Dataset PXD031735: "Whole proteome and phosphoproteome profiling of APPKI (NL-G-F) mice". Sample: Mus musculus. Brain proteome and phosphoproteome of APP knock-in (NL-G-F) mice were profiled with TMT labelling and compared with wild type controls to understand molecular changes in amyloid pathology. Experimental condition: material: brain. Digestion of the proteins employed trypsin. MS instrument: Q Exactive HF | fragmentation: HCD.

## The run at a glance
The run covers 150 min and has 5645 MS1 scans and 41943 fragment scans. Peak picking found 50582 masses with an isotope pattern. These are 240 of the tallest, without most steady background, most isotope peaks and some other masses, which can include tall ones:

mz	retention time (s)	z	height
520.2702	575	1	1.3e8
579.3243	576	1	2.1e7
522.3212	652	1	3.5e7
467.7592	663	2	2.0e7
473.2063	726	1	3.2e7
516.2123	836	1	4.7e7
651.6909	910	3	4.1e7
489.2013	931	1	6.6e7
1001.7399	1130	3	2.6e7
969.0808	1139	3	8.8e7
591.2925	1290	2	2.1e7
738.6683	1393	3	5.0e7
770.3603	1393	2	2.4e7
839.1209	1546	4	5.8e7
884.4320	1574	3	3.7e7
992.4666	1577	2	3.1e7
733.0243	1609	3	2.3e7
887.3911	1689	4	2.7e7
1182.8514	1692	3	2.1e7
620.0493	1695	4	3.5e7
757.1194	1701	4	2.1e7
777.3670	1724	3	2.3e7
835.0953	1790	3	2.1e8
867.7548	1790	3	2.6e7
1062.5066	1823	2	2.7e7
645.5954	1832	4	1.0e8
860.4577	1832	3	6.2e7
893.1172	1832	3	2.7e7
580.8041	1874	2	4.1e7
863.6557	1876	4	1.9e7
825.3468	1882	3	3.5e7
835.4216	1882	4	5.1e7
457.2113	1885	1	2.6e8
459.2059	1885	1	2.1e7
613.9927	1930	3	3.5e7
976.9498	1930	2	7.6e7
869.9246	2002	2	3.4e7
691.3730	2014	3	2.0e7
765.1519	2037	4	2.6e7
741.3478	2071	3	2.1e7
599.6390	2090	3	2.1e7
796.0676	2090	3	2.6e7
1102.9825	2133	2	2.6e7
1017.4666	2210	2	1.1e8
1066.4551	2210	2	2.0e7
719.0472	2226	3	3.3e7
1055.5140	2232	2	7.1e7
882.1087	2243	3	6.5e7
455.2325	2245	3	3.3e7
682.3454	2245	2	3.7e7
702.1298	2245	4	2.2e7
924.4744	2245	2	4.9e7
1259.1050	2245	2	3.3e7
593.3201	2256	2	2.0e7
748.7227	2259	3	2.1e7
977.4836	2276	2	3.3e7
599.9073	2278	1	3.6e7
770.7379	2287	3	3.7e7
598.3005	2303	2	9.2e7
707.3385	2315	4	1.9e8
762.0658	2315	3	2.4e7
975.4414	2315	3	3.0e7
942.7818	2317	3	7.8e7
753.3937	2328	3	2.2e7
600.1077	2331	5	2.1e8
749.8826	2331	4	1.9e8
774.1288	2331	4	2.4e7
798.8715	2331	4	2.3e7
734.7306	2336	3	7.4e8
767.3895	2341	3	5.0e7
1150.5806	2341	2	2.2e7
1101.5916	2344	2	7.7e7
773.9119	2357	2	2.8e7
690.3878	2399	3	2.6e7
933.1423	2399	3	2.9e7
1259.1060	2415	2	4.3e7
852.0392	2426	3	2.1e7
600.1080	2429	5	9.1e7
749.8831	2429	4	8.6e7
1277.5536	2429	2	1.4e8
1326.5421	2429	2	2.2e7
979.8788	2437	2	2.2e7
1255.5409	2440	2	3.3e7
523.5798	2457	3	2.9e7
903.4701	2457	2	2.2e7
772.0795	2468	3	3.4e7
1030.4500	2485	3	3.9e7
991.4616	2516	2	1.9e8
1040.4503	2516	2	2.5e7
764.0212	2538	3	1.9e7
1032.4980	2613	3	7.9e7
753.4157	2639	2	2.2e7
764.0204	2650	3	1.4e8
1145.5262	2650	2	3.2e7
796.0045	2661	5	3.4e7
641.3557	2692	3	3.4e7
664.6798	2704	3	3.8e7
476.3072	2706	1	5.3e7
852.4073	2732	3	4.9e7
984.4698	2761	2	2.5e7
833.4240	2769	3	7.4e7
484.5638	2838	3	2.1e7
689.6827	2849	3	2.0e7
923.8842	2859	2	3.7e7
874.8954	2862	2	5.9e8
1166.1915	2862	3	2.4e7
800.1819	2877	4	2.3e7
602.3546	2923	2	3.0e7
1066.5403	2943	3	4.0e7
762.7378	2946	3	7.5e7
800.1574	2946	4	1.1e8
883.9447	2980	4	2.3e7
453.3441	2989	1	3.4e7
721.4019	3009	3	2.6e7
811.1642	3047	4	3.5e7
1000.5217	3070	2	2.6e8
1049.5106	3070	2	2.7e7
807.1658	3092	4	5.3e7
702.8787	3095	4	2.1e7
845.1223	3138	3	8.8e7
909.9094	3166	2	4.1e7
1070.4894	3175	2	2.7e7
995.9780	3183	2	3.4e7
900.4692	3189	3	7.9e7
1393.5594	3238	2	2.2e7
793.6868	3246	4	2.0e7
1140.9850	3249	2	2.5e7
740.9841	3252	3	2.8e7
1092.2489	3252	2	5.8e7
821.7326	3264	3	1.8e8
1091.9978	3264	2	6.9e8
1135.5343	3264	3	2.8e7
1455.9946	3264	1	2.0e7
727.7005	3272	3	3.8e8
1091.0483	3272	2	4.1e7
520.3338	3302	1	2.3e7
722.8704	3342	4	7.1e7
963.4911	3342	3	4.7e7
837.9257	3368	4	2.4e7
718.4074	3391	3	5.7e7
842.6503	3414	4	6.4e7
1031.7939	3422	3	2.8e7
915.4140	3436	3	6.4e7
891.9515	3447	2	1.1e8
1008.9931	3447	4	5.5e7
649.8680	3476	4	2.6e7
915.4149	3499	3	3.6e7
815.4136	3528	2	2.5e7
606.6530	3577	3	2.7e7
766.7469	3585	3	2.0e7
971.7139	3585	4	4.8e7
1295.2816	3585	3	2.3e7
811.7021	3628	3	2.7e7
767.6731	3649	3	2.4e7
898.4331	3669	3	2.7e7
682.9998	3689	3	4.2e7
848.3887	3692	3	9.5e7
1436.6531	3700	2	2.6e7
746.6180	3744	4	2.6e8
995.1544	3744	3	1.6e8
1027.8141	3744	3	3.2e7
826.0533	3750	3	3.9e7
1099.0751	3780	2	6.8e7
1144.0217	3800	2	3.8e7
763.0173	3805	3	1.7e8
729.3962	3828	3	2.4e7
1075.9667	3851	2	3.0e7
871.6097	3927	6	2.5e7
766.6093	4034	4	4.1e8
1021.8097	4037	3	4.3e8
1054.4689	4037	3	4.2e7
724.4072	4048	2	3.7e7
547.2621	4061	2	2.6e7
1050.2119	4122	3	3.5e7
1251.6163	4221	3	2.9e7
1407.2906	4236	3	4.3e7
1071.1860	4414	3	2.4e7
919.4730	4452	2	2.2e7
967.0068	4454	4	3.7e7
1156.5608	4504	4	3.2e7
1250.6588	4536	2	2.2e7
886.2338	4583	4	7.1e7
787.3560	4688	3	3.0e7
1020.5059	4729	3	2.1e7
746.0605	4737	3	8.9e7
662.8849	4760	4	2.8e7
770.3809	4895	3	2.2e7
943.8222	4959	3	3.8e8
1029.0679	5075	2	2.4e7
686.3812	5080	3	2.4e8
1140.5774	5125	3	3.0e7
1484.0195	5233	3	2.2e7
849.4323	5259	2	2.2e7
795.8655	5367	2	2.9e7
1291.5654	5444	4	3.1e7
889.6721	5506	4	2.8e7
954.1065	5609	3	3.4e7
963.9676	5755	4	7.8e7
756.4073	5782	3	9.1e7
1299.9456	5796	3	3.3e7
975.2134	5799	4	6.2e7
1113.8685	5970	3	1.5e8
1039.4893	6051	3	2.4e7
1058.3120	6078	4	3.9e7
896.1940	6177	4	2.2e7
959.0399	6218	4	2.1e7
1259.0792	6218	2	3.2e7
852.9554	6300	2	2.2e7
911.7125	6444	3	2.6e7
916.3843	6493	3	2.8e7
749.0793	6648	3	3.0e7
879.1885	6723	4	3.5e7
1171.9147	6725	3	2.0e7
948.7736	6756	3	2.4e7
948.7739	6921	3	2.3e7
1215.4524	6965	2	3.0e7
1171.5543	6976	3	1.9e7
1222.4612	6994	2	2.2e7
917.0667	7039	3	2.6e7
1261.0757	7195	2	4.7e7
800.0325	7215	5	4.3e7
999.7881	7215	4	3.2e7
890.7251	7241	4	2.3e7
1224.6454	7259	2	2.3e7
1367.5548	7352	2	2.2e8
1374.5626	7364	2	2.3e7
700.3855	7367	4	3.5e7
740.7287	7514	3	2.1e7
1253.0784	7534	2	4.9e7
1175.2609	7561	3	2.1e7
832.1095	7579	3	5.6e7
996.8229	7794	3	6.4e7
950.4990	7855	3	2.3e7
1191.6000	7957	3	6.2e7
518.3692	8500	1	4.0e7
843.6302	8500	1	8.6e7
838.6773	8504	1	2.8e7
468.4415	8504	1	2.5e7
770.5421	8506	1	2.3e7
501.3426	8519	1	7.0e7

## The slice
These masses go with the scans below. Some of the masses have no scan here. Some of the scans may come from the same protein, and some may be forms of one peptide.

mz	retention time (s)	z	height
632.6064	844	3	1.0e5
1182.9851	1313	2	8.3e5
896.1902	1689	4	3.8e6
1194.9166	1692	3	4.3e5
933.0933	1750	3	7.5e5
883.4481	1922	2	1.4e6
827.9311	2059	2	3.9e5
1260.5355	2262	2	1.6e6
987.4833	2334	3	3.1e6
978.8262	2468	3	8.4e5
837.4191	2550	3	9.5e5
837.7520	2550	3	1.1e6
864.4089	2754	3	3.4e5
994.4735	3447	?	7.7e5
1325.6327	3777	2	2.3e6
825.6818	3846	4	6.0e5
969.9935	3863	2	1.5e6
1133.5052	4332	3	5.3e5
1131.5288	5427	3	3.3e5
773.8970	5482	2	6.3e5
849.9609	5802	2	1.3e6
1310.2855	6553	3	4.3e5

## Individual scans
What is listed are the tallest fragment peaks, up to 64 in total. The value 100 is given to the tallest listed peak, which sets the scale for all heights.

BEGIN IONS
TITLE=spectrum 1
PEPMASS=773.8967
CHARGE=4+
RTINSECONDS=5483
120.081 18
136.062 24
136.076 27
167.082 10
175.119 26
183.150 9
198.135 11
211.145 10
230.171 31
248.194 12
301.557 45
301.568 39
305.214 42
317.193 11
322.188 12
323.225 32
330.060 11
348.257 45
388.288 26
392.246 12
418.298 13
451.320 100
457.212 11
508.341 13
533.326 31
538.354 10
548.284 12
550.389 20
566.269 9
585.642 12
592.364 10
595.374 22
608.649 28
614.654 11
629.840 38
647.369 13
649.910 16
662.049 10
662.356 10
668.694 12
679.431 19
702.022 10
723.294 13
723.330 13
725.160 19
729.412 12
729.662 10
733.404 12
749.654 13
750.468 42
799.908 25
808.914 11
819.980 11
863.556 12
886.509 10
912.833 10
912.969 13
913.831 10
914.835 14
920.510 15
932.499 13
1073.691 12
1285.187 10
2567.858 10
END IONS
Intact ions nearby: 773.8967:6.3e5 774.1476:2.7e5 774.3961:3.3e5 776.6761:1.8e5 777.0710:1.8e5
Fragment annotation: 451.32 -> y1 +K[+304.2071] | 550.39 -> y2 +V | 679.43 -> y3 +E | 750.47 -> y4 +A | 863.56 -> y5 +L | 1073.69 -> y7 +PI | 418.30 -> b1 +[+304.2071]-L | 533.33 -> b2 +D | 647.37 -> b3 +N | 932.50 -> b6 +VGE | 649.91 -> y9-H3PO4²⁺ | 819.98 -> y12-H3PO4²⁺ | 729.41 -> b4-NH3 | 629.84 -> b9-H3PO4²⁺ | 799.91 -> b12-H3PO4²⁺ | 305.21 -> intact tag
Shortlist:
#1 [+304.2071]-LDNVGETRS[+79.9663]PQDRS[+79.9663]PILAEVK[+304.2071] (firm, 98%)
Source protein: Voltage-gated delayed rectifier potassium channel KCNH1 (Kcnh1, Q60603)

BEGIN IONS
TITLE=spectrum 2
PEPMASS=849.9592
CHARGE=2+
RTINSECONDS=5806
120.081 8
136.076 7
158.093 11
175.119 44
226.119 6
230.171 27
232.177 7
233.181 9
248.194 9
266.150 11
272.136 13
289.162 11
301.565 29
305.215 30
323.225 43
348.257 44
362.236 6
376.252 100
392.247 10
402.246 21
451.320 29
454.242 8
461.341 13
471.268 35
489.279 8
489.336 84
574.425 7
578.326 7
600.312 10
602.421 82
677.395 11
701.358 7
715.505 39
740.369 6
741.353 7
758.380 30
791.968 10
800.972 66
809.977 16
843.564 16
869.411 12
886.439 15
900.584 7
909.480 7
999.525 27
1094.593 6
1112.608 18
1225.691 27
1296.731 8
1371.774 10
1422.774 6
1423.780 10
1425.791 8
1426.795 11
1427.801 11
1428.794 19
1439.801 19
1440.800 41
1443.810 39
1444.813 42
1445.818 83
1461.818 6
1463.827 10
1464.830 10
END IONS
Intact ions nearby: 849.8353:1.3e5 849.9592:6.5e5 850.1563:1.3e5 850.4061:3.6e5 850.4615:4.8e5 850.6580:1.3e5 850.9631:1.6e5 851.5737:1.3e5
Fragment annotation: 175.12 -> y1 +R | 289.16 -> y2 +N | 402.25 -> y3 +L | 376.25 -> b1 +[+304.2071]-A | 489.34 -> b2 +L | 602.42 -> b3 +L | 715.51 -> b4 +L | 843.56 -> b5 +Q | 900.58 -> b6 +G | 158.09 -> y1-NH3 | 272.14 -> y2-NH3 | 471.27 -> y4-H3PO4 | 600.31 -> y5-H3PO4 | 701.36 -> y6-H3PO4 | 758.38 -> y7-H3PO4 | 886.44 -> y8-H3PO4 | 999.53 -> y9-H3PO4 | 1112.61 -> y10-H3PO4 | 1225.69 -> y11-H3PO4 | 348.26 -> a1 | 461.34 -> a2 | 574.43 -> a3 | 800.97 -> p-H3PO4²⁺ | 305.22 -> intact tag
Shortlist:
#1 [+304.2071]-ALLLQGTES[+79.9663]LNR (fair, 75%)
#2 [+304.2071]-ALLLQGT[+79.9663]ESLNR (speculative, 20%)
Source protein: Vesicle transport through interaction with t-SNAREs homolog 1B (Vti1b, O88384)

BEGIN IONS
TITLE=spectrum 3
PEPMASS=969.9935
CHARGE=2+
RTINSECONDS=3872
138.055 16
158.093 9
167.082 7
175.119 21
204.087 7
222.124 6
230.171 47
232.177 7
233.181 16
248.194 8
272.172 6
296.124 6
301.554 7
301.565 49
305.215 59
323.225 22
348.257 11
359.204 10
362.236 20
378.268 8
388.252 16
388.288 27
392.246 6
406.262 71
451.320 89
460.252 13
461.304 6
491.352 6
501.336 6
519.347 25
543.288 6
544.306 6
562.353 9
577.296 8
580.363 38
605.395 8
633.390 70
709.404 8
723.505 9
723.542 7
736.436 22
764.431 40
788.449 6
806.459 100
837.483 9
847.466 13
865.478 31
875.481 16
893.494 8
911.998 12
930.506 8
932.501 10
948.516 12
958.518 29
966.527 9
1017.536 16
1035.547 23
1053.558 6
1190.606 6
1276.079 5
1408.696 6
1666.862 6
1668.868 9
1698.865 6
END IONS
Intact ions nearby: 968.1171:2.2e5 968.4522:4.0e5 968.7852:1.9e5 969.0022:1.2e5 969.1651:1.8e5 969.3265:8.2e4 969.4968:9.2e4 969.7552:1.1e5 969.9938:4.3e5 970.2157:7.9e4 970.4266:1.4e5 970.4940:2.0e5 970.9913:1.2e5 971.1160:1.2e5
Fragment annotation: 451.32 -> y1 +K[+304.2071] | 580.36 -> y2 +E | 709.40 -> y3 +E | 806.46 -> y4 +P | 406.26 -> b1 +[+304.2071]-T | 519.35 -> b2 +L | 633.39 -> b3 +N | 764.43 -> b4 +M | 865.48 -> b5 +T | 966.53 -> b6 +T | 562.35 -> y2-H2O | 788.45 -> y4-H2O | 875.48 -> y5-H3PO4 | 501.34 -> b2-H2O | 847.47 -> b5-H2O | 948.52 -> b6-H2O | 1035.55 -> b7-H3PO4 | 378.27 -> a1 | 491.35 -> a2 | 605.40 -> a3 | 736.44 -> a4 | 837.48 -> a5 | 305.22 -> intact tag
Shortlist:
#1 [+304.2071]-TLNMTTS[+79.9663]PEEK[+304.2071] (good, 95%)
Source protein: GMP synthase [glutamine-hydrolyzing] (Gmps, Q3THK7)

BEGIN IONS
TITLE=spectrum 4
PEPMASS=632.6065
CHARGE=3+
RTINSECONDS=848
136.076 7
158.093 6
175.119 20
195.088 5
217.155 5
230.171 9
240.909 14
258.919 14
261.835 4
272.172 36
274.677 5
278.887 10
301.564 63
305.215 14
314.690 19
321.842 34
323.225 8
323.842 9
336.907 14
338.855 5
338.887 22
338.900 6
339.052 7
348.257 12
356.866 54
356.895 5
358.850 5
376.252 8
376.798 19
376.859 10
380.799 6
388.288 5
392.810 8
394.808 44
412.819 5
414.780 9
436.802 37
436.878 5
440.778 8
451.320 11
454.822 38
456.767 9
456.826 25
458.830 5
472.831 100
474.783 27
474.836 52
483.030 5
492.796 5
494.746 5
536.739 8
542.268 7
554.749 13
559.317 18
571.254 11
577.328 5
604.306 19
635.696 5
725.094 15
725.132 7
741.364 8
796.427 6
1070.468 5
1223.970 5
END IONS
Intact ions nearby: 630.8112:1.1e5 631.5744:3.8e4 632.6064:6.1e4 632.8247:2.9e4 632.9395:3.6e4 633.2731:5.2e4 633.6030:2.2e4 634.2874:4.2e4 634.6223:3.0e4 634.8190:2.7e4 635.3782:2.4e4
Fragment annotation: 175.12 -> y1 +R | 272.17 -> y2 +P | 604.31 -> y6 | 741.36 -> y7 +H | 376.25 -> b1 +[+304.2071]-A | 577.33 -> b4 +GGS | 158.09 -> y1-NH3 | 559.32 -> b4-H2O | 348.26 -> a1 | 136.08 -> imm. Y | 305.22 -> intact tag
Shortlist:
#1 [+304.2071]-AGGSPAS[+79.9663]Y[+79.9663]HGSTSPR (tentative, 55%)
#2 [+304.2071]-AGGS[+79.9663]PAS[+79.9663]YHGSTSPR (speculative, 20%)
#3 [+304.2071]-AGGS[+79.9663]PASY[+79.9663]HGSTSPR (speculative, 15%)
Source protein: Epsin-2 (Epn2, Q8CHU3)

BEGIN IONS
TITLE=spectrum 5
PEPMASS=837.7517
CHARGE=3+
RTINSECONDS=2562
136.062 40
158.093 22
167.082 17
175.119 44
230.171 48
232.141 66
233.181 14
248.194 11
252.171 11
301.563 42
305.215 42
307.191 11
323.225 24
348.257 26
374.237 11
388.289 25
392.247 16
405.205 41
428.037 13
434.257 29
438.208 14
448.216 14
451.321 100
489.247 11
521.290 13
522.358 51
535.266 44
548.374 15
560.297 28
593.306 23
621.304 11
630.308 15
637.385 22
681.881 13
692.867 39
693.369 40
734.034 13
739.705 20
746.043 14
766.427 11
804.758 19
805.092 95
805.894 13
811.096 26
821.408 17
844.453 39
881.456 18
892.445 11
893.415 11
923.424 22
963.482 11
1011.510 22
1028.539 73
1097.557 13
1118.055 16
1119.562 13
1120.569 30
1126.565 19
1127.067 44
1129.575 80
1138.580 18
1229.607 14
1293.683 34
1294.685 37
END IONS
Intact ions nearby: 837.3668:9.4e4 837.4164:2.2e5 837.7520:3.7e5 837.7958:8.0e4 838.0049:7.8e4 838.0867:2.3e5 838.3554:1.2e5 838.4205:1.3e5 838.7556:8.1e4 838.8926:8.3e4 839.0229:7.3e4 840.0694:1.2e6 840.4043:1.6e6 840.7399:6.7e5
Fragment annotation: 175.12 -> y1 +R | 232.14 -> y2 +G | 448.22 -> y4 +SE | 844.45 -> y8 | 1028.54 -> y10 +PS | 392.25 -> b1 +[+304.2071]-S | 821.41 -> b8 | 892.45 -> b9 +A | 963.48 -> b10 +A | 560.30 -> b11²⁺ +R | 158.09 -> y1-NH3 | 1011.51 -> y10-NH3 | 1097.56 -> y11-H3PO4 | 1293.68 -> y13-H3PO4 | 692.87 -> b14-H3PO4²⁺ | 804.76 -> p-H3PO4³⁺ | 305.22 -> intact tag | 693.37 -> b14-H3PO4²⁺+i | 805.09 -> p-H3PO4³⁺+i | 1294.69 -> y13-H3PO4+i
Shortlist:
#1 [+304.2071]-SGGGSGGGAARPVS[+79.9663]PSPSVLSEGR as its M+1 isotope (good, 90%)
Source protein: Calcium-dependent secretion activator 2 (Cadps2, Q8BYR5)

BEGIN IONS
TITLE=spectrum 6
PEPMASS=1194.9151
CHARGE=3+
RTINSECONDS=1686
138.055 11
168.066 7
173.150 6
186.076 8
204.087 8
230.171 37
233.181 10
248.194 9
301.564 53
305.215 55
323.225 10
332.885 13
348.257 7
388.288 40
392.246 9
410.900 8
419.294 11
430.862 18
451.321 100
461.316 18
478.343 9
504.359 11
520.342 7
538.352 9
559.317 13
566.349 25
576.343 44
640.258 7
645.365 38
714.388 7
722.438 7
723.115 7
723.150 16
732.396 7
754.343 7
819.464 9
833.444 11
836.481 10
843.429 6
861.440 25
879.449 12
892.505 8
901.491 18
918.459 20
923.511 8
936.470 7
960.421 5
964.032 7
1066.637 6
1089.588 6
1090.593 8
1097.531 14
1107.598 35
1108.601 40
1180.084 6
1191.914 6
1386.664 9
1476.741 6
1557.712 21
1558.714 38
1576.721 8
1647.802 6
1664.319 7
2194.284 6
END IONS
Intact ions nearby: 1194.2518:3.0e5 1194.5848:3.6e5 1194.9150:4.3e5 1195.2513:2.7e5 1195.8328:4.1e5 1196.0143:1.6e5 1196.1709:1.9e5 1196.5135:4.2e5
Fragment annotation: 451.32 -> y1 +K[+304.2071] | 566.35 -> y2 +D | 722.44 -> y4 +GV | 836.48 -> y6 +GG | 923.51 -> y7 +S | 1107.60 -> y9 +PS | 964.03 -> y15²⁺ | 461.32 -> b1 +[+304.2071]-R | 576.34 -> b2 +D | 879.45 -> b5 +SSE | 936.47 -> b6 +G | 1089.59 -> y9-H2O | 559.32 -> b2-NH3 | 645.37 -> b3-H2O | 732.40 -> b4-H2O | 861.44 -> b5-H2O | 918.46 -> b6-H2O | 1557.71 -> b13-H3PO4 | 520.34 -> internal-SK[+304.2071] | 305.22 -> intact tag | 1090.59 -> y9-H2O+i | 1108.60 -> y9+i | 1558.71 -> b13-H3PO4+i
Shortlist:
#1 [+304.2071]-RDSSEGPPGS[+79.9663]EGDGGGQ[+0.9840]SK[+304.2071]PSSGGGVDK[+304.2071] as its M+1 isotope (tentative, 45%)
#2 [+304.2071]-RDSSEGPPGS[+79.9663]EGDGGGQSK[+304.2071]PSSGGGVDK[+304.2071] as its M+2 isotope (speculative, 30%)
#3 [+304.2071]-RDSSEGPPGSEGDGGGQS[+79.9663]K[+304.2071]PSSGGGVDK[+304.2071] as its M+2 isotope (speculative, 10%)
Source protein: SNF-related serine/threonine-protein kinase (Snrk, Q8VDU5)

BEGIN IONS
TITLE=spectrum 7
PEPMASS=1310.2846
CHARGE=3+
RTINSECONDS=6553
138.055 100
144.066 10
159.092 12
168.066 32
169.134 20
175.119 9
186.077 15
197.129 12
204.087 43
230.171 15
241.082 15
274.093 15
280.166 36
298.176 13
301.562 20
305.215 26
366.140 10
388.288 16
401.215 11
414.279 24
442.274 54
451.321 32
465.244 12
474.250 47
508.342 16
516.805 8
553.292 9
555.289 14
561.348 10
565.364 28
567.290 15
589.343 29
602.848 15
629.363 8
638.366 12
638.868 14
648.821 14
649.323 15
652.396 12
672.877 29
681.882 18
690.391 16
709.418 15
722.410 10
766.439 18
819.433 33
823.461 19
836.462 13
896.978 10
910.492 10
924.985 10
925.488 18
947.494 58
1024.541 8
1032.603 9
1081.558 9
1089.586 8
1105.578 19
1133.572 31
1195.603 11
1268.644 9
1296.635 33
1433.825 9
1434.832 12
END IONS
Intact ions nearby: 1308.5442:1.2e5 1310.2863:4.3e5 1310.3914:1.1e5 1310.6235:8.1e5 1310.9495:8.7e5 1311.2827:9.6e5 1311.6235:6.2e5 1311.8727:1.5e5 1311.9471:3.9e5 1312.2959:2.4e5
Fragment annotation: 1032.60 -> b6 | 516.81 -> b6²⁺ | 602.85 -> b8²⁺ +AT | 638.37 -> b9²⁺ +A | 681.88 -> b10²⁺ +S | 924.99 -> b16²⁺ | 629.36 -> b9-H2O²⁺ | 672.88 -> b10-H2O²⁺ | 722.41 -> b11-H2O²⁺ | 305.22 -> intact tag | 638.87 -> b9²⁺+i | 925.49 -> b16²⁺+i
Shortlist:
#1 [+304.2071]-RLTVEEATASVSEGGGLQGITM[+15.9949]K[+304.2071]DS[+79.9663]DEEEEG (speculative, 35%)
#2 [+304.2071]-RLTVEEATASVSEGGGLQGIT[+79.9663]M[+15.9949]K[+304.2071]DSDEEEEG (speculative, 15%)
#3 [+304.2071]-RLTVEEATAS[+79.9663]VSEGGGLQGITM[+15.9949]K[+304.2071]DSDEEEEG (speculative, 10%)
Source protein: Calcium-dependent secretion activator 2 (Cadps2, Q8BYR5), if the peptide is right

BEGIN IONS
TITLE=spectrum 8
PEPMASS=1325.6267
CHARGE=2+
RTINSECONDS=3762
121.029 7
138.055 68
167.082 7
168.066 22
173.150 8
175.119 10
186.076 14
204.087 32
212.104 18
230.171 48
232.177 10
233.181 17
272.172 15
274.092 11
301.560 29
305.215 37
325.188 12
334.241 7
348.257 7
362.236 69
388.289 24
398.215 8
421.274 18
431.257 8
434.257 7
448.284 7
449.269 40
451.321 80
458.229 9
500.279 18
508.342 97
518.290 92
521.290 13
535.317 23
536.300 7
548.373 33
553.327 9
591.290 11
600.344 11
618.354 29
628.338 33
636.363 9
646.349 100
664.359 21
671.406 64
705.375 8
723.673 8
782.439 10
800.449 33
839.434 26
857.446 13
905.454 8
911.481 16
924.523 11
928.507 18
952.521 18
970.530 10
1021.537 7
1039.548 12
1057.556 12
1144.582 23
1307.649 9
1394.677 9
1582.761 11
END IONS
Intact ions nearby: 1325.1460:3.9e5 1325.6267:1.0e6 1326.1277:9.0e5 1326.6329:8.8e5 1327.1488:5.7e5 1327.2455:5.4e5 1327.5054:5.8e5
Fragment annotation: 451.32 -> y1 +K[+304.2071] | 508.34 -> y2 +G | 671.41 -> y3 +Y | 800.45 -> y4 +E | 928.51 -> y5 +Q | 1057.56 -> y6 +E | 1144.58 -> y7 +S | 1307.65 -> y8 +Y | 1394.68 -> y9 +S | 1582.76 -> y11 +ST | 905.45 -> y13²⁺ +NL | 362.24 -> b1 +[+304.2071]-G | 449.27 -> b2 +S | 782.44 -> y4-H2O | 911.48 -> y5-NH3 | 1039.55 -> y6-H2O | 431.26 -> b2-H2O | 518.29 -> b3-H3PO4 | 646.35 -> b4-H3PO4 | 857.45 -> b6-H3PO4 | 970.53 -> b7-H3PO4 | 334.24 -> a1 | 421.27 -> a2 | 212.10 -> internal-PN | 325.19 -> internal-PNL | 305.22 -> intact tag
Shortlist:
#1 [+304.2071]-GSS[+79.9663]QPNLSTSYSEQEYGK[+304.2071] (fair, 75%)
#2 [+304.2071]-GSSQPNLS[+79.9663]TSYSEQEYGK[+304.2071] (speculative, 15%)
Source protein: Epsin-2 (Epn2, Q8CHU3)

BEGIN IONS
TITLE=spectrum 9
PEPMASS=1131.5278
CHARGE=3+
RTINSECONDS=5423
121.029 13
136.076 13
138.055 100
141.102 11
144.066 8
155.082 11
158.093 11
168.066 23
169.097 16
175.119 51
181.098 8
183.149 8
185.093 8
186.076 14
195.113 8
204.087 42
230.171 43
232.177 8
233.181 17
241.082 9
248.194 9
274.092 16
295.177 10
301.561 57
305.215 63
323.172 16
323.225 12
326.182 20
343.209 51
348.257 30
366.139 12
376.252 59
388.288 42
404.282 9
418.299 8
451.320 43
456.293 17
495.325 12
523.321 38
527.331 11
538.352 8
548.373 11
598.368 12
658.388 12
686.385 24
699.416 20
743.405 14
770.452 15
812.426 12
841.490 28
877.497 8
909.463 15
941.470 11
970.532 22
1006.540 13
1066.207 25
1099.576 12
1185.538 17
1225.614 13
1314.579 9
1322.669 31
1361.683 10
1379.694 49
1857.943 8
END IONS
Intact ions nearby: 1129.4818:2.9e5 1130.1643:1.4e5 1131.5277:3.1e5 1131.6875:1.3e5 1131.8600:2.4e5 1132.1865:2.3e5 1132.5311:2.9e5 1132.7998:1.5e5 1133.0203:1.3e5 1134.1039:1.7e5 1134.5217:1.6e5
Fragment annotation: 175.12 -> y1 +R | 343.21 -> y3 +PA | 456.29 -> y4 +L | 527.33 -> y5 +A | 598.37 -> y6 +A | 699.42 -> y7 +T | 770.45 -> y8 +A | 841.49 -> y9 +A | 970.53 -> y10 +E | 1099.58 -> y11 +E | 376.25 -> b1 +[+304.2071]-A | 523.32 -> b2 +F | 686.39 -> b3 +Y | 743.41 -> b4 +G | 158.09 -> y1-NH3 | 326.18 -> y3-NH3 | 1225.61 -> y13-H3PO4 | 1322.67 -> y14-H3PO4 | 1379.69 -> y15-H3PO4 | 1006.54 -> y18-H3PO4²⁺ | 812.43 -> b5-H3PO4 | 941.47 -> b6-H3PO4 | 1185.54 -> b8-H3PO4 | 1314.58 -> b9-H3PO4 | 909.46 -> b11-H3PO4²⁺ | 348.26 -> a1 | 495.33 -> a2 | 658.39 -> a3 | 141.10 -> internal-PA-CO | 155.08 -> internal-GP | 169.10 -> internal-PA | 136.08 -> imm. Y | 305.22 -> intact tag
Shortlist:
#1 [+304.2071]-AFYGS[+79.9663]EEDEAK[+304.2071]GPGS[+79.9663]EEAATAALPAR (firm, 99%)
Source protein: AP-3 complex subunit beta-2 (Ap3b2, Q9JME5)

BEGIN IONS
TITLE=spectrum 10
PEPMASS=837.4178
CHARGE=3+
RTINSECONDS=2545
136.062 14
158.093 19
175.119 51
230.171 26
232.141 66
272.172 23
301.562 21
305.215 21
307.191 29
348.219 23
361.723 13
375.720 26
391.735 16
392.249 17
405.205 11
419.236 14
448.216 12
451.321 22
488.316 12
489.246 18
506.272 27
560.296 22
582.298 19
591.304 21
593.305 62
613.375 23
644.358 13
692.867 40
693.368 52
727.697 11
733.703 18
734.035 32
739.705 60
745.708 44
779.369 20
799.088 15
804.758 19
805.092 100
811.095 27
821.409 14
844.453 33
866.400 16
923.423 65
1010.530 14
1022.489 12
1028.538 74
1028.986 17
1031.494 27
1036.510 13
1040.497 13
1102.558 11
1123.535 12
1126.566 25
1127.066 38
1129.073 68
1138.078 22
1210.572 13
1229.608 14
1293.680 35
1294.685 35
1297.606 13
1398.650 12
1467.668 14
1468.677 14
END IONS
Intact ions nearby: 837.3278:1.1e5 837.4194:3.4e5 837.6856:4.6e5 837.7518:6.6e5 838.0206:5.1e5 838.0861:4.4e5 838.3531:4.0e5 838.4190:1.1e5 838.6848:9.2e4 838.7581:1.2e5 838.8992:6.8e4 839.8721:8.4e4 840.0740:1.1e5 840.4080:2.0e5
Fragment annotation: 175.12 -> y1 +R | 232.14 -> y2 +G | 448.22 -> y4 +SE | 844.45 -> y8 | 1028.54 -> y10 +PS | 1031.49 -> y22²⁺ | 392.25 -> b1 +[+304.2071]-S | 821.41 -> b8 | 560.30 -> b11²⁺ +AAR | 158.09 -> y1-NH3 | 1010.53 -> y10-H2O | 1293.68 -> y13-H3PO4 | 1022.49 -> y22-H2O²⁺ | 1102.56 -> b11-NH3 | 692.87 -> b14-H3PO4²⁺ | 804.76 -> p-H3PO4³⁺ | 305.22 -> intact tag | 693.37 -> b14-H3PO4²⁺+i | 1294.69 -> y13-H3PO4+i
Shortlist:
#1 [+304.2071]-SGGGSGGGAARPVS[+79.9663]PSPSVLSEGR (good, 90%)
Source protein: Calcium-dependent secretion activator 2 (Cadps2, Q8BYR5)

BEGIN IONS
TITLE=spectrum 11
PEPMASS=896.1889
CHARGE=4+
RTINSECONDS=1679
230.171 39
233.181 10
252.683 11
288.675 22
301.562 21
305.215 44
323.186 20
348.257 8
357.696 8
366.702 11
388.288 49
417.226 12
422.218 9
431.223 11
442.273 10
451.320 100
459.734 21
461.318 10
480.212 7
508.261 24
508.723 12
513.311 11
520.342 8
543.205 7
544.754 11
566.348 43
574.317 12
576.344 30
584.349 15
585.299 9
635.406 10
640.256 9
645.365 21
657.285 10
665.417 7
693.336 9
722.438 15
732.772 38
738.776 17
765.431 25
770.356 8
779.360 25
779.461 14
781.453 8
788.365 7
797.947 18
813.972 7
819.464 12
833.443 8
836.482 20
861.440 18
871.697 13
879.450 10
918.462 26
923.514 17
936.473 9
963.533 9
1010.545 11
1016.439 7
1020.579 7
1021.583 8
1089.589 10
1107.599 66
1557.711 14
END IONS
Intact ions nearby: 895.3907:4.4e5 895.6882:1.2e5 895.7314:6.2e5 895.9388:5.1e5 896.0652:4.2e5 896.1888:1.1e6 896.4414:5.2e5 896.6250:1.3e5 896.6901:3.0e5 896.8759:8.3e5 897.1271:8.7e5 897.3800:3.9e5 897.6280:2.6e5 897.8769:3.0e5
Fragment annotation: 451.32 -> y1 +K[+304.2071] | 566.35 -> y2 +D | 665.42 -> y3 +V | 722.44 -> y4 +G | 779.46 -> y5 +G | 836.48 -> y6 +G | 923.51 -> y7 +S | 1010.55 -> y8 +S | 1107.60 -> y9 +P | 813.97 -> y11²⁺ +SK[+304.2071] | 963.53 -> y15²⁺ | 461.32 -> b1 +[+304.2071]-R | 576.34 -> b2 +D | 288.68 -> b2²⁺ | 480.21 -> b5²⁺ +S[+79.9663]SE | 1016.44 -> b6 +G | 508.72 -> b6²⁺ | 1089.59 -> y9-H2O | 645.37 -> b3-H3PO4 | 323.19 -> b3-H3PO4²⁺ | 366.70 -> b4-H3PO4²⁺ | 861.44 -> b5-H3PO4 | 431.22 -> b5-H3PO4²⁺ | 918.46 -> b6-H3PO4 | 459.73 -> b6-H3PO4²⁺ | 508.26 -> b7-H3PO4²⁺ | 585.30 -> b9-H3PO4²⁺ | 693.34 -> b11-H3PO4²⁺ | 1557.71 -> b13-H3PO4 | 779.36 -> b13-H3PO4²⁺ | 520.34 -> internal-SK[+304.2071] | 543.21 -> internal-PGSEGD | 305.22 -> intact tag
Shortlist:
#1 [+304.2071]-RDS[+79.9663]SEGPPGSEGDGGGQSK[+304.2071]PSSGGGVDK[+304.2071] as its M+1 isotope (good, 95%)
Source protein: SNF-related serine/threonine-protein kinase (Snrk, Q8VDU5)

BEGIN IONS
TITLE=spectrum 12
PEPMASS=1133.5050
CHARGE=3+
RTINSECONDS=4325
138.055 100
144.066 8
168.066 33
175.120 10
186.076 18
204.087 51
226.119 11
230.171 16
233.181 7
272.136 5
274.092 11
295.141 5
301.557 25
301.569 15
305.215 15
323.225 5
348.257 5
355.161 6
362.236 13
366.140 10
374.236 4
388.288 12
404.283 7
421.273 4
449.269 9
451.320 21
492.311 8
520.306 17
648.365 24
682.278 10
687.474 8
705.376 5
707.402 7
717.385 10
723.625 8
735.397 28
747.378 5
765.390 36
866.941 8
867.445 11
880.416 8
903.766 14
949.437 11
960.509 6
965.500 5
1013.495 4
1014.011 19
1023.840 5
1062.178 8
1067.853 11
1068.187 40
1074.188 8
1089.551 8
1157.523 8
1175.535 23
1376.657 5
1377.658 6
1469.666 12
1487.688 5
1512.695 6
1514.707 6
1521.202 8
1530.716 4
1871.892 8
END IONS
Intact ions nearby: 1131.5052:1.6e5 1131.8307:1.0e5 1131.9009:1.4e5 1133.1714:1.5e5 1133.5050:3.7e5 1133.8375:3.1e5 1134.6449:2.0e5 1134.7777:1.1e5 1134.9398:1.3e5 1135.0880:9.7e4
Fragment annotation: 765.39 -> y7 | 880.42 -> y8 +D | 362.24 -> b1 +[+304.2071]-G | 449.27 -> b2 +S | 520.31 -> b3 +A | 648.37 -> b4 +Q | 735.40 -> b5 +S | 960.51 -> b7 +PQ | 1089.55 -> b8 +E | 1376.66 -> b11 +TGE | 866.94 -> b14²⁺ +ISR | 747.38 -> y7-H2O | 949.44 -> y9-H3PO4 | 1175.54 -> y11-H3PO4 | 717.39 -> b5-H2O | 1014.01 -> b17-H3PO4²⁺ | 421.27 -> a2 | 492.31 -> a3 | 707.40 -> a5 | 355.16 -> internal-PQE | 305.22 -> intact tag | 867.45 -> b14²⁺+i | 1377.66 -> b11+i
Shortlist:
#1 [+304.2071]-GSAQSPQETGEISRPQS[+79.9663]PES[+79.9663]DRDIFGAS as its M+1 isotope (fair, 80%)
#2 [+304.2071]-GSAQSPQETGEIS[+79.9663]RPQSPES[+79.9663]DRDIFGAS as its M+1 isotope (speculative, 5%)
Source protein: Voltage-gated delayed rectifier potassium channel KCNH1 (Kcnh1, Q60603)

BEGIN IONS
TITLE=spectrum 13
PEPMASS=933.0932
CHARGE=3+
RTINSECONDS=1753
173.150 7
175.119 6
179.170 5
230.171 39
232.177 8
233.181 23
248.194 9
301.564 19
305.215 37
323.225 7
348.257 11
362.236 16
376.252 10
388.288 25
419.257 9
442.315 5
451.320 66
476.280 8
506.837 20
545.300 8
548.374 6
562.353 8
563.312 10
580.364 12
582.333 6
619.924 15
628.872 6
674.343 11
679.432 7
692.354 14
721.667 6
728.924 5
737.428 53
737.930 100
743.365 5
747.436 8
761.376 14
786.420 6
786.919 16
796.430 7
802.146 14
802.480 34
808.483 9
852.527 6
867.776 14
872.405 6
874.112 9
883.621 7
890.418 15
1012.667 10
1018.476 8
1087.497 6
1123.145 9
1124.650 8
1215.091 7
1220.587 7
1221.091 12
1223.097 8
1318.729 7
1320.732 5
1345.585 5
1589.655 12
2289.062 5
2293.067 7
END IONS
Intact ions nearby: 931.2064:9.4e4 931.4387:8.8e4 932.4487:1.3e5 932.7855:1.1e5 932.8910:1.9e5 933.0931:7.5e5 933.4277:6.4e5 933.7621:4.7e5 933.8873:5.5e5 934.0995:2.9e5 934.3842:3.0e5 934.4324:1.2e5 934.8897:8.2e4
Fragment annotation: 451.32 -> y1 +K[+304.2071] | 883.62 -> y2 +K[+304.2071] | 442.32 -> y2²⁺ | 1012.67 -> y3 +E | 506.84 -> y3²⁺ | 628.87 -> y5²⁺ +ED | 362.24 -> b1 +[+304.2071]-G | 419.26 -> b2 +G | 476.28 -> b3 +G | 563.31 -> b4 +S | 692.35 -> b5 +E | 545.30 -> b4-H2O | 674.34 -> b5-H2O | 761.38 -> b6-H3PO4 | 890.42 -> b7-H3PO4 | 1018.48 -> b8-H3PO4 | 305.22 -> intact tag
Shortlist:
#1 [+304.2071]-GGGSES[+79.9663]EQS[+79.9663]EEEDEK[+304.2071]K[+304.2071] (firm, 99%)
Source protein: AP-3 complex subunit beta-2 (Ap3b2, Q9JME5)

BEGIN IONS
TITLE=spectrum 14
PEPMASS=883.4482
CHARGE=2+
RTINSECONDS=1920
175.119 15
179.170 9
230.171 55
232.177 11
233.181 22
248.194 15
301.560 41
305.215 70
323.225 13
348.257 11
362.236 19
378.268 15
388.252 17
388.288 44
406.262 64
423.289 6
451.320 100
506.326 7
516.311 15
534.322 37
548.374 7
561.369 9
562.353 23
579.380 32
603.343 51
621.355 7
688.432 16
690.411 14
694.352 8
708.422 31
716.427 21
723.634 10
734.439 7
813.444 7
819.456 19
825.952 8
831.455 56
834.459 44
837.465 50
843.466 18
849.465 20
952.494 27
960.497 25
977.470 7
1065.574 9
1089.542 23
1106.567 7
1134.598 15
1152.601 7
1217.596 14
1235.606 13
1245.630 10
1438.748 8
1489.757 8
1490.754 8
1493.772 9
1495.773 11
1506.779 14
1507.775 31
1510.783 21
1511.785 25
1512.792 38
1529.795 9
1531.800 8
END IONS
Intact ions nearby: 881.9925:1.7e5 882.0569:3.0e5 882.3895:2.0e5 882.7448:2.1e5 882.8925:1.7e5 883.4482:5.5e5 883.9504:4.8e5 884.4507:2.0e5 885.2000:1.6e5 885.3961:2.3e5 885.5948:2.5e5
Fragment annotation: 451.32 -> y1 +K[+304.2071] | 579.38 -> y2 +Q | 708.42 -> y3 +E | 837.47 -> y4 +E | 952.49 -> y5 +D | 1065.57 -> y6 +L | 406.26 -> b1 +[+304.2071]-T | 534.32 -> b2 +Q | 561.37 -> y2-H2O | 562.35 -> y2-NH3 | 690.41 -> y3-H2O | 819.46 -> y4-H2O | 1134.60 -> y7-H3PO4 | 516.31 -> b2-H2O | 603.34 -> b3-H3PO4 | 716.43 -> b4-H3PO4 | 831.46 -> b5-H3PO4 | 960.50 -> b6-H3PO4 | 1089.54 -> b7-H3PO4 | 1217.60 -> b8-H3PO4 | 378.27 -> a1 | 506.33 -> a2 | 834.46 -> p-H3PO4²⁺ | 305.22 -> intact tag
Shortlist:
#1 [+304.2071]-TQS[+79.9663]LDEEQK[+304.2071] (firm, 99%)
Source protein: Family with sequence similarity 184, member A (Fam184a, E9PW83)

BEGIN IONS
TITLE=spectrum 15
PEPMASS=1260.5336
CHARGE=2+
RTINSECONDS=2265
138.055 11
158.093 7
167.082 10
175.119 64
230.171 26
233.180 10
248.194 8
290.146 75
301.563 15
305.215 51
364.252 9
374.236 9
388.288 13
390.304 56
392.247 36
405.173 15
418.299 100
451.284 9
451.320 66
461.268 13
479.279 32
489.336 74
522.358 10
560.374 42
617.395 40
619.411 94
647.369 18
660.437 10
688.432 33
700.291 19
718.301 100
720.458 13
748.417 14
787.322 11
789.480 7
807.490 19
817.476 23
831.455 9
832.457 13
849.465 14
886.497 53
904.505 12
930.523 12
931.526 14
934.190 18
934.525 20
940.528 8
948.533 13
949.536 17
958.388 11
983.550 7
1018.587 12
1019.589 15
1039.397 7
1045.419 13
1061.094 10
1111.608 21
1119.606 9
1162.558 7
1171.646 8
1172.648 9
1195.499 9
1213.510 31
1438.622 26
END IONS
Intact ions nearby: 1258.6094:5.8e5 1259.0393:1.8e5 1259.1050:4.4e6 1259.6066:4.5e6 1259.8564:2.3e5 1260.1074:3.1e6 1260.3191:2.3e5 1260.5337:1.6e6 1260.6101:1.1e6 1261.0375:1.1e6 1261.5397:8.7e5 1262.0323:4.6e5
Fragment annotation: 175.12 -> y1 +R | 290.15 -> y2 +D | 405.17 -> y3 +D | 718.30 -> y6 +PSE | 418.30 -> b1 +[+304.2071]-L | 489.34 -> b2 +A | 560.37 -> b3 +A | 617.40 -> b4 +G | 688.43 -> b5 +A | 817.48 -> b6 +E | 158.09 -> y1-NH3 | 700.29 -> y6-H2O | 787.32 -> y7-H3PO4 | 958.39 -> y9-H3PO4 | 1045.42 -> y10-H3PO4 | 1213.51 -> y12-H3PO4 | 1438.62 -> y14-H3PO4 | 886.50 -> b7-H3PO4 | 983.55 -> b8-H3PO4 | 1111.61 -> b9-H3PO4 | 390.30 -> a1 | 660.44 -> a5 | 789.48 -> a6 | 305.22 -> intact tag
Shortlist:
#1 [+304.2071]-LAAGAES[+79.9663]PQPASGNS[+79.9663]PSEDDR (firm, 98%)
Source protein: Protein kinase C epsilon type (Prkce, P16054)

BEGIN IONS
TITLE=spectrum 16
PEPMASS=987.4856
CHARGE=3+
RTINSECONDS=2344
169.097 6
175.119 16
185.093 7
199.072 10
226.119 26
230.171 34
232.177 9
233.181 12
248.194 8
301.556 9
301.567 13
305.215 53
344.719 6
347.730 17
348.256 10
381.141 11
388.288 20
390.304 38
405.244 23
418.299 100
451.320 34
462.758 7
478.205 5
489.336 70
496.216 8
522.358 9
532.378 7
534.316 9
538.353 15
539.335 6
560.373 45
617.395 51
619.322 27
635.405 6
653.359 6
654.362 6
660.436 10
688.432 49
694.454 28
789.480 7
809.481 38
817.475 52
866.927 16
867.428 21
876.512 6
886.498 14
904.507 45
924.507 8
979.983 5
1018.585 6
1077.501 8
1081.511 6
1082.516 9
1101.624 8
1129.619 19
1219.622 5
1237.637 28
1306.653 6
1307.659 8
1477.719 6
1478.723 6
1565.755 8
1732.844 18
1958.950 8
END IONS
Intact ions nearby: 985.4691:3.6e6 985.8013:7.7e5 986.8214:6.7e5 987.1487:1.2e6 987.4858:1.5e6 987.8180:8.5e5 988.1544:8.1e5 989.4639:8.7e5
Fragment annotation: 451.32 -> y1 +K[+304.2071] | 538.35 -> y2 +S | 694.45 -> y3 +R | 347.73 -> y3²⁺ | 809.48 -> y4 +D | 405.24 -> y4²⁺ | 924.51 -> y5 +D | 462.76 -> y5²⁺ | 1237.64 -> y8 +PSE | 619.32 -> y8²⁺ | 418.30 -> b1 +[+304.2071]-L | 489.34 -> b2 +A | 560.37 -> b3 +A | 617.40 -> b4 +G | 688.43 -> b5 +A | 817.48 -> b6 +E | 904.51 -> b7 +S | 1129.62 -> b9 +PQ | 1219.62 -> y8-H2O | 1306.65 -> y9-H3PO4 | 1477.72 -> y11-H3PO4 | 1732.84 -> y14-H3PO4 | 866.93 -> y14-H3PO4²⁺ | 886.50 -> b7-H2O | 390.30 -> a1 | 532.38 -> a3 | 660.44 -> a5 | 789.48 -> a6 | 876.51 -> a7 | 1101.62 -> a9 | 169.10 -> internal-PA | 185.09 -> internal-SP | 226.12 -> internal-PQ | 305.22 -> intact tag | 867.43 -> y14-H3PO4²⁺+i | 1307.66 -> y9-H3PO4+i | 1478.72 -> y11-H3PO4+i
Shortlist:
#1 [+304.2071]-LAAGAESPQPASGNS[+79.9663]PSEDDRSK[+304.2071] as its M+1 isotope (good, 95%)
Source protein: Protein kinase C epsilon type (Prkce, P16054)

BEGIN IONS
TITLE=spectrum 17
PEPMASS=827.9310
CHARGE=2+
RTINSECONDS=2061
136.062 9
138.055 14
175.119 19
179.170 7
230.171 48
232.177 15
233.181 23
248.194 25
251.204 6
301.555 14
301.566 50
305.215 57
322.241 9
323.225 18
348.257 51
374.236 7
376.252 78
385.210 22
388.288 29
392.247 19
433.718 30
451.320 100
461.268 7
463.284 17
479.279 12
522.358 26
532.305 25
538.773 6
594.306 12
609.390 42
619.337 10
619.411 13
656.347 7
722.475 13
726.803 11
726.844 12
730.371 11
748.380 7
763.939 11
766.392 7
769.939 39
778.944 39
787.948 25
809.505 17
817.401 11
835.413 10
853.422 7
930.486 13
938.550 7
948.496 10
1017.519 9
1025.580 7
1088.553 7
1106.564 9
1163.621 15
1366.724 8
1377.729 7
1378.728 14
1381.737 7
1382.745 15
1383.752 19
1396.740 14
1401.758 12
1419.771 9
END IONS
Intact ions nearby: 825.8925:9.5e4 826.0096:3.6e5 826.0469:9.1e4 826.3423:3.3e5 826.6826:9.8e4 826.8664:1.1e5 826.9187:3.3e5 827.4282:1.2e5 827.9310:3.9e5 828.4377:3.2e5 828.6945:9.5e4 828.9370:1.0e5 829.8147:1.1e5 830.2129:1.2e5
Fragment annotation: 451.32 -> y1 +K[+304.2071] | 522.36 -> y2 +A | 609.39 -> y3 +S | 722.48 -> y4 +L | 809.51 -> y5 +S | 938.55 -> y6 +E | 1025.58 -> y7 +S | 376.25 -> b1 +[+304.2071]-A | 463.28 -> b2 +S | 461.27 -> y6-NH3²⁺ | 532.31 -> b3-H3PO4 | 619.34 -> b4-H3PO4 | 748.38 -> b5-H3PO4 | 835.41 -> b6-H3PO4 | 948.50 -> b7-H3PO4 | 1106.56 -> b9-H3PO4 | 348.26 -> a1 | 778.94 -> p-H3PO4²⁺ | 305.22 -> intact tag
Shortlist:
#1 [+304.2071]-ASS[+79.9663]SESLSAK[+304.2071] (good, 95%)
Source protein: Kinase non-catalytic C-lobe domain-containing protein 1 (Kndc1, Q0KK55)

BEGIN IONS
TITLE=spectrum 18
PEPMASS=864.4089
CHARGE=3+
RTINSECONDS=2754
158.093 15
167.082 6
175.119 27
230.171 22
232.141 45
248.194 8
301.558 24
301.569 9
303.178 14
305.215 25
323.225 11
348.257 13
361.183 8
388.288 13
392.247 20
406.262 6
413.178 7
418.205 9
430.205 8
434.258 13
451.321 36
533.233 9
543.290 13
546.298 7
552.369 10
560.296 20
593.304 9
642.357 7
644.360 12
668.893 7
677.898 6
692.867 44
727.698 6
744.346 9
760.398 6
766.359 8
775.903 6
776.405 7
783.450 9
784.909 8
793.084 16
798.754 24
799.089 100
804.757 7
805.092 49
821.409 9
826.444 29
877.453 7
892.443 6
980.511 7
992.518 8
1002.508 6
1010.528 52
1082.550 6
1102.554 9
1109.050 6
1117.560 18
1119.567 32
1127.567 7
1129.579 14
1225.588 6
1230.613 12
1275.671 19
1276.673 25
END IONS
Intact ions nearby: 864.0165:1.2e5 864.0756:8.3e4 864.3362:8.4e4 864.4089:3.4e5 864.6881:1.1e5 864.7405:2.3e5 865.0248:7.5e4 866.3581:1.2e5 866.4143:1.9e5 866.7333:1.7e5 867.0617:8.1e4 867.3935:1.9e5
Fragment annotation: 175.12 -> y1 +R | 232.14 -> y2 +G | 361.18 -> y3 +E | 392.25 -> b1 +[+304.2071]-S | 821.41 -> b8 | 892.44 -> b9 +A | 560.30 -> b11²⁺ +AR | 158.09 -> y1-NH3 | 430.21 -> y4-H3PO4 | 543.29 -> y5-H3PO4 | 642.36 -> y6-H3PO4 | 826.44 -> y8-H3PO4 | 1010.53 -> y10-H3PO4 | 1102.55 -> b11-NH3 | 692.87 -> b14-H3PO4²⁺ | 784.91 -> b16-H3PO4²⁺ | 305.22 -> intact tag
Shortlist:
#1 [+304.2071]-SGGGSGGGAARPVS[+79.9663]PSPSVLS[+79.9663]EGR as its M+1 isotope (good, 95%)
Source protein: Calcium-dependent secretion activator 2 (Cadps2, Q8BYR5)

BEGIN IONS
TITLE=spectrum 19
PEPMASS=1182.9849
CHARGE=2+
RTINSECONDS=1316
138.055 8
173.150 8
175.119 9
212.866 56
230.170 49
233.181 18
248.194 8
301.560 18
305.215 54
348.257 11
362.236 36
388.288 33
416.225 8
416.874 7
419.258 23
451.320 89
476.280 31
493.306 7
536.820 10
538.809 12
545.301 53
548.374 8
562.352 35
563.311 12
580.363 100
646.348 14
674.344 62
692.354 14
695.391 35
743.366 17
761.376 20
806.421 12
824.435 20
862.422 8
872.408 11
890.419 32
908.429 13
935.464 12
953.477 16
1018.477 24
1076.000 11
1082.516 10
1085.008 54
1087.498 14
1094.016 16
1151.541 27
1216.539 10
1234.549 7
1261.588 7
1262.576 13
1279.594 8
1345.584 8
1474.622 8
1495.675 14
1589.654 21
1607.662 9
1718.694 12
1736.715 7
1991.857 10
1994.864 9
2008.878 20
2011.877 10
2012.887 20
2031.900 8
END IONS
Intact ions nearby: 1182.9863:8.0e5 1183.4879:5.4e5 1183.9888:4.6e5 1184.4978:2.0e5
Relative to scan 13, this peptide measures about 432.30 Da lighter. Shared peaks include that scan's b1, b2, b3, b4, b5 and y1. Moved by the same mass: that scan's y3 to 580.36 (y2 here).
Fragment annotation: 451.32 -> y1 +K[+304.2071] | 580.36 -> y2 +E | 695.39 -> y3 +D | 824.44 -> y4 +E | 953.48 -> y5 +E | 1082.52 -> y6 +E | 362.24 -> b1 +[+304.2071]-G | 419.26 -> b2 +G | 476.28 -> b3 +G | 563.31 -> b4 +S | 692.35 -> b5 +E | 562.35 -> y2-H2O | 806.42 -> y4-H2O | 935.46 -> y5-H2O | 1151.54 -> y7-H3PO4 | 1279.59 -> y8-H3PO4 | 545.30 -> b4-H2O | 674.34 -> b5-H2O | 761.38 -> b6-H3PO4 | 890.42 -> b7-H3PO4 | 1018.48 -> b8-H3PO4 | 305.22 -> intact tag
Shortlist:
#1 [+304.2071]-GGGSES[+79.9663]EQS[+79.9663]EEEDEK[+304.2071] (good, 95%)
Source protein: AP-3 complex subunit beta-2 (Ap3b2, Q9JME5)

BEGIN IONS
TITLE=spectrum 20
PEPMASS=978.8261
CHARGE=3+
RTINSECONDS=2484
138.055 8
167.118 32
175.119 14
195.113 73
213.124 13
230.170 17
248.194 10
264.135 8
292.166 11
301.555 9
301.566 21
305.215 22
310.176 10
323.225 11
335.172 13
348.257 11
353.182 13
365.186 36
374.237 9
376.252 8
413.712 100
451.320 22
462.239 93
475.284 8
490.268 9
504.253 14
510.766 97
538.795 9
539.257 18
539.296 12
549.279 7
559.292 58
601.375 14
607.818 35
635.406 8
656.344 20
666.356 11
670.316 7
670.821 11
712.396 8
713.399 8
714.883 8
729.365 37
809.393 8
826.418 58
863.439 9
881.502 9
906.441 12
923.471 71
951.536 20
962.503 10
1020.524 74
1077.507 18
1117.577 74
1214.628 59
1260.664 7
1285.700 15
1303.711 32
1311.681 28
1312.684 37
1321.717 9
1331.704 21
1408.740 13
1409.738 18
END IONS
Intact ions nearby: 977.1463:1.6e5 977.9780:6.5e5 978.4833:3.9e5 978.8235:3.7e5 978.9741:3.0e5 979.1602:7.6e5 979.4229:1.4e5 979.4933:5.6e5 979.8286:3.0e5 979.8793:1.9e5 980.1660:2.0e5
Fragment annotation: 175.12 -> y1 +R | 504.25 -> y5 | 729.37 -> y7 +PQ | 365.19 -> y7²⁺ | 826.42 -> y8 +P | 413.71 -> y8²⁺ | 923.47 -> y9 +P | 462.24 -> y9²⁺ | 1020.52 -> y10 +P | 510.77 -> y10²⁺ | 1117.58 -> y11 +P | 559.29 -> y11²⁺ | 1214.63 -> y12 +P | 607.82 -> y12²⁺ | 1311.68 -> y13 +P | 656.34 -> y13²⁺ | 1408.74 -> y14 +P | 376.25 -> b1 +[+304.2071]-A | 1077.51 -> b7 | 539.26 -> b7²⁺ | 809.39 -> y8-NH3 | 906.44 -> y9-NH3 | 601.38 -> b3-H3PO4 | 490.27 -> b7-H3PO4²⁺ | 538.80 -> b8-H3PO4²⁺ | 1260.66 -> b10-H3PO4 | 670.82 -> b10-H2O²⁺ | 1331.70 -> b11-H3PO4 | 666.36 -> b11-H3PO4²⁺ | 714.88 -> b12-H3PO4²⁺ | 348.26 -> a1 | 167.12 -> internal-PP-CO | 195.11 -> internal-PP | 292.17 -> internal-PPP | 353.18 -> internal-APPS | 305.22 -> intact tag | 1312.68 -> y13+i | 1409.74 -> y14+i
Shortlist:
#1 [+304.2071]-ARS[+79.9663]SYGAPPSAPPPPPPPPPQGGSQR (fair, 75%)
#2 [+304.2071]-ARSS[+79.9663]YGAPPSAPPPPPPPPPQGGSQR (speculative, 25%)
Source protein: Transmembrane protein 121B (Tmem121b, Q99MX7)

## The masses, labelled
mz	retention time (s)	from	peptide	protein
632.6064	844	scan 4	[+304.2071]-AGGSPAS[+79.9663]Y[+79.9663]HGSTSPR (site uncertain)	Epn2
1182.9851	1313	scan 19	[+304.2071]-GGGSES[+79.9663]EQS[+79.9663]EEEDEK[+304.2071]	Ap3b2
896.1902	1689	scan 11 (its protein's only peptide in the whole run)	[+304.2071]-RDS[+79.9663]SEGPPGSEGDGGGQSK[+304.2071]PSSGGGVDK[+304.2071] as its M+1 isotope	Snrk (rests on one peptide)
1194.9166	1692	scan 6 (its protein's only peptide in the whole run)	[+304.2071]-RDSSEGPPGS[+79.9663]EGDGGGQ[+0.9840]SK[+304.2071]PSSGGGVDK[+304.2071] as its M+1 isotope (modification uncertain)	Snrk (rests on one peptide)
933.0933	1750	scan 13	[+304.2071]-GGGSES[+79.9663]EQS[+79.9663]EEEDEK[+304.2071]K[+304.2071]	Ap3b2
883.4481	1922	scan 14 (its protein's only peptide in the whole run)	[+304.2071]-TQS[+79.9663]LDEEQK[+304.2071]	Fam184a (rests on one peptide)
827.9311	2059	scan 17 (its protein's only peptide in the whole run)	[+304.2071]-ASS[+79.9663]SESLSAK[+304.2071]	Kndc1 (rests on one peptide)
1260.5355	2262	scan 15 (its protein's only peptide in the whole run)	[+304.2071]-LAAGAES[+79.9663]PQPASGNS[+79.9663]PSEDDR	Prkce (rests on one peptide)
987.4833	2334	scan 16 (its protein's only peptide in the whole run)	[+304.2071]-LAAGAESPQPASGNS[+79.9663]PSEDDRSK[+304.2071] as its M+1 isotope	Prkce (rests on one peptide)
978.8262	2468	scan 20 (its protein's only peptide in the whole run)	[+304.2071]-ARS[+79.9663]SYGAPPSAPPPPPPPPPQGGSQR (site uncertain)	Tmem121b (rests on one peptide)
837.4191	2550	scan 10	[+304.2071]-SGGGSGGGAARPVS[+79.9663]PSPSVLSEGR	Cadps2
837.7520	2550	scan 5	[+304.2071]-SGGGSGGGAARPVS[+79.9663]PSPSVLSEGR as its M+1 isotope	Cadps2
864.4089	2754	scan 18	[+304.2071]-SGGGSGGGAARPVS[+79.9663]PSPSVLS[+79.9663]EGR as its M+1 isotope	Cadps2
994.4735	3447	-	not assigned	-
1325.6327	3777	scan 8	[+304.2071]-GSS[+79.9663]QPNLSTSYSEQEYGK[+304.2071] (site uncertain)	Epn2
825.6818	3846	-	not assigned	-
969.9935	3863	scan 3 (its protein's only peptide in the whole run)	[+304.2071]-TLNMTTS[+79.9663]PEEK[+304.2071]	Gmps (rests on one peptide)
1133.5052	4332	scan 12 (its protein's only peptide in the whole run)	[+304.2071]-GSAQSPQETGEISRPQS[+79.9663]PES[+79.9663]DRDIFGAS as its M+1 isotope (site uncertain)	Kcnh1 (rests on one peptide)
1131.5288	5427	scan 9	[+304.2071]-AFYGS[+79.9663]EEDEAK[+304.2071]GPGS[+79.9663]EEAATAALPAR	Ap3b2
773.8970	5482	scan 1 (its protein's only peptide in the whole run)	[+304.2071]-LDNVGETRS[+79.9663]PQDRS[+79.9663]PILAEVK[+304.2071]	Kcnh1 (rests on one peptide)
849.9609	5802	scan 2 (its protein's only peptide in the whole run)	[+304.2071]-ALLLQGTES[+79.9663]LNR (site uncertain)	Vti1b (rests on one peptide)
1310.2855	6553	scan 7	[+304.2071]-RLTVEEATASVSEGGGLQGITM[+15.9949]K[+304.2071]DS[+79.9663]DEEEEG (only a guess)	Cadps2, if the peptide is right

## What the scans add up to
- Scans 1 and 12: 2 peptides of Voltage-gated delayed rectifier potassium channel KCNH1 (Kcnh1, Q60603). These scans cover residues 891-911 and 962-989 of its 989 residues.
- Scans 4 and 8: 2 peptides of Epsin-2 (Epn2, Q8CHU3). These scans cover residues 171-203 of its 595 residues.
- Scans 9, 13 and 19: 3 peptides of AP-3 complex subunit beta-2 (Ap3b2, Q9JME5). These scans cover residues 268-293 and 728-743 of its 1082 residues.
- Scans 15 and 16: 2 peptides of Protein kinase C epsilon type (Prkce, P16054). These scans cover residues 323-345 of its 737 residues.